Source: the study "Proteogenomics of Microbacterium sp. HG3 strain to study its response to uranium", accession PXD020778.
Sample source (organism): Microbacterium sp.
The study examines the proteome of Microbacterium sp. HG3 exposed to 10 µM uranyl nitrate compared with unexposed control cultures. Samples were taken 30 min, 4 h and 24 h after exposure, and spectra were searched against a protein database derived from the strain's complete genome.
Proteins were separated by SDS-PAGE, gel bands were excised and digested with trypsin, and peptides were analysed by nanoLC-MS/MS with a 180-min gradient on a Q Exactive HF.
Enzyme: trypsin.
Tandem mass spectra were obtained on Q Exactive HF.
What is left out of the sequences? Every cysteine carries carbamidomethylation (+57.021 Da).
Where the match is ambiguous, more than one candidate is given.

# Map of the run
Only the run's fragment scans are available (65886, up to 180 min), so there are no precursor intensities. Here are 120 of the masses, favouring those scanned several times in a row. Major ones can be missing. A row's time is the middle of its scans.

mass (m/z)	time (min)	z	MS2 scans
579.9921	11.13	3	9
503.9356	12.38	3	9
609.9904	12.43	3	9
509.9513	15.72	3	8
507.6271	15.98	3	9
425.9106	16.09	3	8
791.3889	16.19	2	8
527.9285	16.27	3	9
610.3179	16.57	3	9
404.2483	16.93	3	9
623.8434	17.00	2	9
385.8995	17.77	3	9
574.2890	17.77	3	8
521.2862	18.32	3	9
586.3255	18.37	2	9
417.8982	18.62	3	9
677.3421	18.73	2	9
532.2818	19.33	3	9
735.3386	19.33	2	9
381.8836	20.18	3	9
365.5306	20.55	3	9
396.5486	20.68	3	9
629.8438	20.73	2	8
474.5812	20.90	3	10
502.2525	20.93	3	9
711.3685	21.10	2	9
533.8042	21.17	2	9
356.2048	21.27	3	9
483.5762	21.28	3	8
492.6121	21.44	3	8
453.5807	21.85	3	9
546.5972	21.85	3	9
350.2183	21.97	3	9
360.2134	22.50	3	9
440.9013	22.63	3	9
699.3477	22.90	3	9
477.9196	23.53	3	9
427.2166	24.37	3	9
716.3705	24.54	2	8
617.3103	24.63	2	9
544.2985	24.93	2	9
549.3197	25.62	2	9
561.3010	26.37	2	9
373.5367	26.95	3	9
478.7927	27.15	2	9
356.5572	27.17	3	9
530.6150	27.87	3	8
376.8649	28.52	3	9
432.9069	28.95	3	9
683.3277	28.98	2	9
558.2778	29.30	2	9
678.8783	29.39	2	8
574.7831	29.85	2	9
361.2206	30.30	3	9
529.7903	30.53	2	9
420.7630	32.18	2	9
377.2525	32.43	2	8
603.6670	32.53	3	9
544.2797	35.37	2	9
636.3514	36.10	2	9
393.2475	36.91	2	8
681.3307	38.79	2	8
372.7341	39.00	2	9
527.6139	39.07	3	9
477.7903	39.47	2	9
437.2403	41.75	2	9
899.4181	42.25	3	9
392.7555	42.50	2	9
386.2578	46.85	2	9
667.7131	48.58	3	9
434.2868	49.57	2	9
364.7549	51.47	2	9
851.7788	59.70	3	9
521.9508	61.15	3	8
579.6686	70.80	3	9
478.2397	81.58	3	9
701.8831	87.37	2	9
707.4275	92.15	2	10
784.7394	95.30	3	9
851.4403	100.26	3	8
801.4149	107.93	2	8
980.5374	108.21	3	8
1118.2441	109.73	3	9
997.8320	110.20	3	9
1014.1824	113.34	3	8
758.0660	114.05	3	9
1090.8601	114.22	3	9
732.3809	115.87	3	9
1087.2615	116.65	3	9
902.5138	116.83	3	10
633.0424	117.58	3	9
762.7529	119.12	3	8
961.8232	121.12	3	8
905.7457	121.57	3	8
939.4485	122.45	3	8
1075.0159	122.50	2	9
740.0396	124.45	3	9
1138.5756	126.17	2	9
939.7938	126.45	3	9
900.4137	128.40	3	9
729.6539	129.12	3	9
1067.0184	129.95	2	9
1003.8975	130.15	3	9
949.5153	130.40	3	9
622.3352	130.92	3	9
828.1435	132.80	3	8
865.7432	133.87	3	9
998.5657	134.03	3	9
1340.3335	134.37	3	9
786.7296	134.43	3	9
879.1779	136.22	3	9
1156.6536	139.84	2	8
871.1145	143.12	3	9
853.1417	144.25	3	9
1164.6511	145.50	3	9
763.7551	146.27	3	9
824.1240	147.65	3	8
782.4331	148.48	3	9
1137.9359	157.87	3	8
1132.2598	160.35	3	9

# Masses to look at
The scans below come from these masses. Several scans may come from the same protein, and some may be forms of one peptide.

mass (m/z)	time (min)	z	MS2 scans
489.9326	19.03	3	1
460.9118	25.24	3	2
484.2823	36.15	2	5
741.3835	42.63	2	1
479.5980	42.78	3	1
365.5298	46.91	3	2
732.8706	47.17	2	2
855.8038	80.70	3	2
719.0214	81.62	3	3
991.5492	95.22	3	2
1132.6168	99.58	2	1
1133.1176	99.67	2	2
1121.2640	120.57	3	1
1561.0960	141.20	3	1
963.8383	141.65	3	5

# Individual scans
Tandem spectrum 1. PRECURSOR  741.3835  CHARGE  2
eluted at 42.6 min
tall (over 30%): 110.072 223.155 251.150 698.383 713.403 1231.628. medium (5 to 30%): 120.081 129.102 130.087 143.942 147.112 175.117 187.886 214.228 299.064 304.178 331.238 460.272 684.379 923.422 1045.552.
Peak identities: 110.07: Imm-H | 129.10: y1-H2O | 130.09: y1-NH3 | 147.11: y1 | 223.16: a2 | 251.15: b2 | 304.18: b3-H2O | 331.24: y3 | 460.27: y4 | 923.42: b10 | 1045.55: y11 | 1231.63: y13
Possible sequences:
* HLADGDVSGAVEALK (very likely, 90%)

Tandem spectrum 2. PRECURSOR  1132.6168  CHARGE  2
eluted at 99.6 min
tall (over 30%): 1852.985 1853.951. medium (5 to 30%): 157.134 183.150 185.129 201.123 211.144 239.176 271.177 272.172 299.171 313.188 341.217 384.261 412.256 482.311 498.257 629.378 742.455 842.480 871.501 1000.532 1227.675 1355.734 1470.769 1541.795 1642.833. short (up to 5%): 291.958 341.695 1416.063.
Peak identities: 157.13: a2 | 183.15: internal PI-CO | 185.13: b2 | 211.14: internal PI | 272.17: y2 | 299.17: internal AAGV | 313.19: b4 | 384.26: a5 | 412.26: b5 | 482.31: y4 | 498.26: internal PITAD | 629.38: y5 | 742.46: y6 | 871.50: y7 | 1227.68: y10 | 1355.73: y11 | 1470.77: y12 | 1541.80: y13 | 1642.83: y14 | 1852.99: y16
Possible sequences:
* IAAGVPITADQQVEEIFPLPR (near certain, 99%)
From: Transcriptional repressor LexA (lexA, A0ACD4BA05, Microbacterium maritypicum)

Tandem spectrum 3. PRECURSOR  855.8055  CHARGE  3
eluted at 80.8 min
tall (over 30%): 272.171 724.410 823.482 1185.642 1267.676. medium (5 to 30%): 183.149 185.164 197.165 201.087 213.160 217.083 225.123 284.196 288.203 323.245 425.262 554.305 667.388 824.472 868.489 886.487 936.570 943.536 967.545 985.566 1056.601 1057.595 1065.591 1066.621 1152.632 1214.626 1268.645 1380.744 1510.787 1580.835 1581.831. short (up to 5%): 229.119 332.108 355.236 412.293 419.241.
Peak identities: 185.16: internal VL-CO | 201.09: internal AE | 213.16: internal VL | 217.08: internal SE | 229.12: internal ID | 284.20: internal VLA | 288.20: y2 | 323.25: b3-H2O | 332.11: internal DSE | 355.24: internal VLAA | 412.29: b4 | 425.26: y3 | 554.31: y4 | 667.39: y5 | 724.41: y6 | 823.48: y7 | 868.49: b10-H2O | 886.49: b10 | 936.57: y8 | 967.55: b11-H2O | 985.57: b11 | 1056.60: b12 | 1057.60: b12 M+1 | 1065.59: y9 | 1152.63: y10 | 1185.64: b13 | 1267.68: y11 | 1380.74: y12 | 1580.84: y14 | 1581.83: y14 M+1
Possible sequences:
* KVLAASGGTTVAEIDSELVGIEHLR (near certain, 99%)

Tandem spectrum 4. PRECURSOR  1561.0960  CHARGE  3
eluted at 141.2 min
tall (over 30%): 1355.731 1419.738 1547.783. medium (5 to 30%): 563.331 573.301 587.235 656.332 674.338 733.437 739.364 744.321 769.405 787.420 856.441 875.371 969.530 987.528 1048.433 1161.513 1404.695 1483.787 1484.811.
Peak identities: none made
Possible sequences: no peptide assigned

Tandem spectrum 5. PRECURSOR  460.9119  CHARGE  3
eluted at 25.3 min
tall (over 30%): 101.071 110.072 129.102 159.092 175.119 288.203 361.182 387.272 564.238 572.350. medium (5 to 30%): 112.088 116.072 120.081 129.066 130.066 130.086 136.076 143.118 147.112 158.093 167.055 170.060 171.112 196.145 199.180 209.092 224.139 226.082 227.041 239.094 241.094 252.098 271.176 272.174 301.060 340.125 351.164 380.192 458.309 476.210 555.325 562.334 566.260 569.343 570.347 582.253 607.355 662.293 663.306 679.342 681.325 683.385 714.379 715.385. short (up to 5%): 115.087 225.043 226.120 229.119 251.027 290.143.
Peak identities: 101.07: Imm-Q | 110.07: Imm-H | 112.09: Imm-R-NH3 | 143.12: internal AV-CO | 158.09: y1-NH3 | 171.11: internal AV | 175.12: y1 | 271.18: y2-NH3 | 288.20: y2 | 340.13: internal HSD | 380.19: b3 | 387.27: y3 | 458.31: y4 | 555.33: y5-NH3 | 564.24: b5-H2O | 572.35: y5 | 582.25: b5 | 663.31: b6-H2O | 681.33: b6 | 683.39: y6-NH3
Possible sequences:
* ELHSDVQNAVLR (near certain, 99%)
Looks chimeric with: KHVEILWDGER/3 at m/z 461.25, with 361.18: y3 | 476.21: y4 | 607.36: b5 | 662.29: y5

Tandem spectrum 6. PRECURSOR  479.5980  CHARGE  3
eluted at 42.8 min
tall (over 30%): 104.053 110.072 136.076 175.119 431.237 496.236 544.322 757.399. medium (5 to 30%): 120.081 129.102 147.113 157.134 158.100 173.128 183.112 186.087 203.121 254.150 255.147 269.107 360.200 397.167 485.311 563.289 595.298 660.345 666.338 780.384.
Peak identities: 104.05: Imm-M | 110.07: Imm-H | 175.12: y1 | 186.09: internal AN | 269.11: b2 | 360.20: y3 | 397.17: b3 | 431.24: y4 | 496.24: b4 | 544.32: y5 | 595.30: b5 | 666.34: b6 | 780.38: b7
Possible sequences:
* MHQVVANLLANAR (near certain, 99%)
From: HAMP domain-containing histidine kinase (NMQ05_06020, A0ACD4B9H4, Microbacterium maritypicum)

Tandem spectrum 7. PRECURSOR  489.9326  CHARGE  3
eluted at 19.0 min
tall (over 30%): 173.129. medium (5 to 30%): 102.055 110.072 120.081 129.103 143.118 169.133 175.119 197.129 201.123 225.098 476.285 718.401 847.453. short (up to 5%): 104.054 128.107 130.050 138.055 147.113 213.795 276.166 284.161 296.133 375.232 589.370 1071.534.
Peak identities: 102.06: Imm-E | 110.07: Imm-H | 169.13: internal VP-CO | 173.13: a2 | 175.12: y1 | 197.13: internal VP | 201.12: b2 | 225.10: internal SH | 276.17: y2 | 284.16: internal PVS | 375.23: y3 | 476.29: y4 | 589.37: y5 | 718.40: y6 | 847.45: y7 | 1071.53: y9
Possible sequences:
* TVPVSHEEITVTR (near certain, 99%)

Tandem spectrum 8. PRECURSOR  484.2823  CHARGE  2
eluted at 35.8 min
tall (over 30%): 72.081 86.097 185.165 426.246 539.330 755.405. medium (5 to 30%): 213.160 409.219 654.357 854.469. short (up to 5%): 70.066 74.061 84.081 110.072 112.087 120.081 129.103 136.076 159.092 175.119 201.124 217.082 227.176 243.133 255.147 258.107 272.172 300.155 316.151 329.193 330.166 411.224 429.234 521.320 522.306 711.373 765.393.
Peak identities: 70.07: Imm-P | 72.08: Imm-V | 74.06: Imm-T | 86.10: Imm-L/I | 112.09: Imm-R-NH3 | 175.12: y1 | 185.17: a2 | 201.12: internal VT | 213.16: b2 | 217.08: internal TD | 255.15: y2-NH3 | 272.17: y2 | 316.15: internal VTD | 329.19: y3 | 330.17: internal TDL | 409.22: y4-NH3 | 411.22: b4-H2O | 426.25: y4 | 429.23: b4 | 522.31: y5-NH3 | 539.33: y5 | 654.36: y6 | 755.41: y7 | 854.47: y8
Possible sequences:
* LVTDLPGPR (near certain, 99%)

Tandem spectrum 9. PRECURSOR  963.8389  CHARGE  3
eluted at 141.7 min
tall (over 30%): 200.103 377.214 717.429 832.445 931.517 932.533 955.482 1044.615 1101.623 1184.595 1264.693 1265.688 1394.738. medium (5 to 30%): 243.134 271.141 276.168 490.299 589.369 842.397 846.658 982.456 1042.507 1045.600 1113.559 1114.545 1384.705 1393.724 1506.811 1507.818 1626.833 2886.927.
Peak identities: 200.10: internal AQ | 243.13: internal LE | 271.14: internal AAQ | 276.17: y2 | 377.21: y3 | 490.30: y4 | 589.37: y5 | 717.43: y6 | 832.45: y7 | 842.40: b7 | 931.52: y8 | 955.48: b8 | 1042.51: b9 | 1044.62: y9 | 1101.62: y10 | 1113.56: b10 | 1184.60: b11 | 1264.69: y11 | 1265.69: y11 M+1 | 1393.72: y12 | 1394.74: y12 M+1 | 1506.81: y13 | 1507.82: y13 M+1
Possible sequences:
* DIDRDNILSAAQALEYGIVDQVLTTR (near certain, 99%)

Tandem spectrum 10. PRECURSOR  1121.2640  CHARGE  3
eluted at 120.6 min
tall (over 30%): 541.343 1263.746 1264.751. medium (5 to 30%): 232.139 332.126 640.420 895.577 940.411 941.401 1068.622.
Peak identities: 232.14: y2 | 332.13: b3 | 541.34: y5 | 640.42: y6 | 895.58: y9 | 1263.75: y13
Possible sequences:
* AMEVLIDLPGTSTESPADVATPVGDAALVPLVGR (toss-up, 60%)
From: Transcriptional repressor LexA (lexA, A0ACD4BA05, Microbacterium maritypicum), if the peptide is right

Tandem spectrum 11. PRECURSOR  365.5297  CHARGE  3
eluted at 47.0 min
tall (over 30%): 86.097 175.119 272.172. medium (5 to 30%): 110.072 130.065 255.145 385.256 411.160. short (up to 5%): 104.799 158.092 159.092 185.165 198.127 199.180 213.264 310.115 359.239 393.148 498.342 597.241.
Peak identities: 86.10: Imm-L/I | 110.07: Imm-H | 158.09: y1-NH3 | 159.09: Imm-W | 175.12: y1 | 255.15: y2-NH3 | 272.17: y2 | 310.12: b3 | 385.26: y3 | 393.15: b4-H2O | 411.16: b4 | 498.34: y4 | 597.24: b5
Possible sequences:
* DGHTWLLPR (near certain, 99%)
From: Transcriptional repressor LexA (lexA, A0ACD4BA05, Microbacterium maritypicum)

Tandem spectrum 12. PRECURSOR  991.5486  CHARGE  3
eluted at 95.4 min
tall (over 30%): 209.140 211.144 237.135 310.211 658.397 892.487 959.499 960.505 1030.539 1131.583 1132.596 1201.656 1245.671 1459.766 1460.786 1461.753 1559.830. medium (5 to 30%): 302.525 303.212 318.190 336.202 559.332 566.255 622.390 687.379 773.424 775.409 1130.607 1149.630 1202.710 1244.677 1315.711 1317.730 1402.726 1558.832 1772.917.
Peak identities: 209.14: a2 | 211.14: internal PI | 237.14: b2 | 303.21: y2 | 310.21: internal VPI | 318.19: b3-H2O | 336.20: b3 | 559.33: y5 | 566.26: b5 | 658.40: y6 | 773.42: y7 | 775.41: b7-H2O | 892.49: b8 | 959.50: y8 | 1030.54: y9 | 1131.58: y10 | 1132.60: y10 M+1 | 1244.68: y11 | 1245.67: y11 M+1 | 1315.71: b13 | 1402.73: y13 | 1459.77: y14 | 1558.83: y15
Possible sequences:
* HVVDDKVVPIVGGVVGSALTAWDVANAKR (near certain, 99%)

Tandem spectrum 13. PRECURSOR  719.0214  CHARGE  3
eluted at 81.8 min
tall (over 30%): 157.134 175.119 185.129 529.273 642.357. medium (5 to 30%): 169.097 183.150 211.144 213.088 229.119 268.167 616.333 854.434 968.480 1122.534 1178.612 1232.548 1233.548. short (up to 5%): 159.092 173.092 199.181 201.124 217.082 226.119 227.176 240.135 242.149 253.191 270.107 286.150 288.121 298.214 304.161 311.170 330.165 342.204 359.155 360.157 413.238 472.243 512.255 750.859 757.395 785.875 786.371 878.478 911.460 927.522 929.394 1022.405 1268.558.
Peak identities: none made
Possible sequences: no peptide assigned

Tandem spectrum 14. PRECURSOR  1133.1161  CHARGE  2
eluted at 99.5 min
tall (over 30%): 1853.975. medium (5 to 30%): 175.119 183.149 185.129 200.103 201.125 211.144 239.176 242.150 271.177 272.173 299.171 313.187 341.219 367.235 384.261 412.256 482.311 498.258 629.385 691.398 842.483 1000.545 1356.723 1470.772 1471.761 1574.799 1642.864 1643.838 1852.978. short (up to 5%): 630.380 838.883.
Compared with scan 2, this peptide measures about 1.00 Da heavier. The peaks in common include scan 2's b2, b4, b5, y2, y4 and y5. Shifted by that mass: scan 2's y11 to 1356.72, y12 to 1471.76, y14 to 1643.84, y16 to 1853.98.
Peak identities: 175.12: y1 | 183.15: internal PI-CO | 185.13: b2 | 200.10: internal AAG | 211.14: internal PI | 272.17: y2 | 299.17: internal AAGV | 313.19: b4 | 367.24: internal GVPI | 384.26: a5 | 412.26: b5 | 482.31: y4 | 498.26: internal PITAD | 629.39: y5 | 1000.55: y8 | 1356.72: y11 | 1471.76: y12 | 1643.84: y14 | 1853.98: y16
Possible sequences:
* IAAGVPITADQ(deam)QVEEIFPLPR (toss-up, 55%)
* IAAGVPITADQQ(deam)VEEIFPLPR (toss-up, 40%)
From: Transcriptional repressor LexA (lexA, A0ACD4BA05, Microbacterium maritypicum)

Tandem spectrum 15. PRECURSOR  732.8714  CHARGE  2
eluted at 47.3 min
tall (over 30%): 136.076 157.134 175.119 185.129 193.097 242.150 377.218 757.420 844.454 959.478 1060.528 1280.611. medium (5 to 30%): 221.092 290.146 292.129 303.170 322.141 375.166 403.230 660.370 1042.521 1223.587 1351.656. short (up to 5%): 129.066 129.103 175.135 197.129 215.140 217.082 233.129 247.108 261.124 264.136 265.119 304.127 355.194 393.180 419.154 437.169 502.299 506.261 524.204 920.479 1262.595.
Peak identities: 129.07: internal AG | 136.08: Imm-Y | 157.13: a2 | 175.12: y1 | 185.13: b2 | 193.10: internal GY-CO | 217.08: internal TD | 221.09: internal GY | 242.15: b3 | 247.11: internal YT-H2O | 265.12: internal YT | 290.15: y2 | 292.13: internal AGY | 304.13: internal GYT-H2O | 322.14: internal GYT | 393.18: internal AGYT | 403.23: y3 | 437.17: internal GYTD | 502.30: y4 | 506.26: b5 | 660.37: y6 | 757.42: y7 | 844.45: y8 | 959.48: y9 | 1042.52: y10-H2O | 1060.53: y10 | 1223.59: y11 | 1262.60: y12-H2O | 1280.61: y12 | 1351.66: y13
Possible sequences:
* LAGYTDSPGTVLDR (near certain, 99%)
From: Glycosyltransferase (F6W70_14285, A0AAD3ZY34, Microbacterium maritypicum)

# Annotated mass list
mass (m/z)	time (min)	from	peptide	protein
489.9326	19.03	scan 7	TVPVSHEEITVTR	-
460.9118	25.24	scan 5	ELHSDVQNAVLR	-
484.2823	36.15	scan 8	LVTDLPGPR	-
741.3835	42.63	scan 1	HLADGDVSGAVEALK	-
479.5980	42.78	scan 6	MHQVVANLLANAR	HAMP domain-containing histidine kinase (A0ACD4B9H4)
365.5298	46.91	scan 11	DGHTWLLPR	lexA
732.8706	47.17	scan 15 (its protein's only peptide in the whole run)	LAGYTDSPGTVLDR	Glycosyltransferase (A0AAD3ZY34) (rests on one peptide)
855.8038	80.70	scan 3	KVLAASGGTTVAEIDSELVGIEHLR	-
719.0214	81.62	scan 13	unknown	-
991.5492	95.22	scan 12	HVVDDKVVPIVGGVVGSALTAWDVANAKR	-
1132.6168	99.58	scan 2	IAAGVPITADQQVEEIFPLPR	lexA
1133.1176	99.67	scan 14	IAAGVPITADQ(deam)QVEEIFPLPR (site uncertain)	lexA
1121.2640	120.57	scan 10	AMEVLIDLPGTSTESPADVATPVGDAALVPLVGR (uncertain)	lexA, if the peptide is right
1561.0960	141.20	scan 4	unknown	-
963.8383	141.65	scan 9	DIDRDNILSAAQALEYGIVDQVLTTR	-

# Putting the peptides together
- Scans 2, 11 and 14: 2 peptides of Transcriptional repressor LexA (lexA, A0ACD4BA05, Microbacterium maritypicum). These scans cover residues 115-135 and 195-203 of its 228 residues. Scan 10 may belong here too.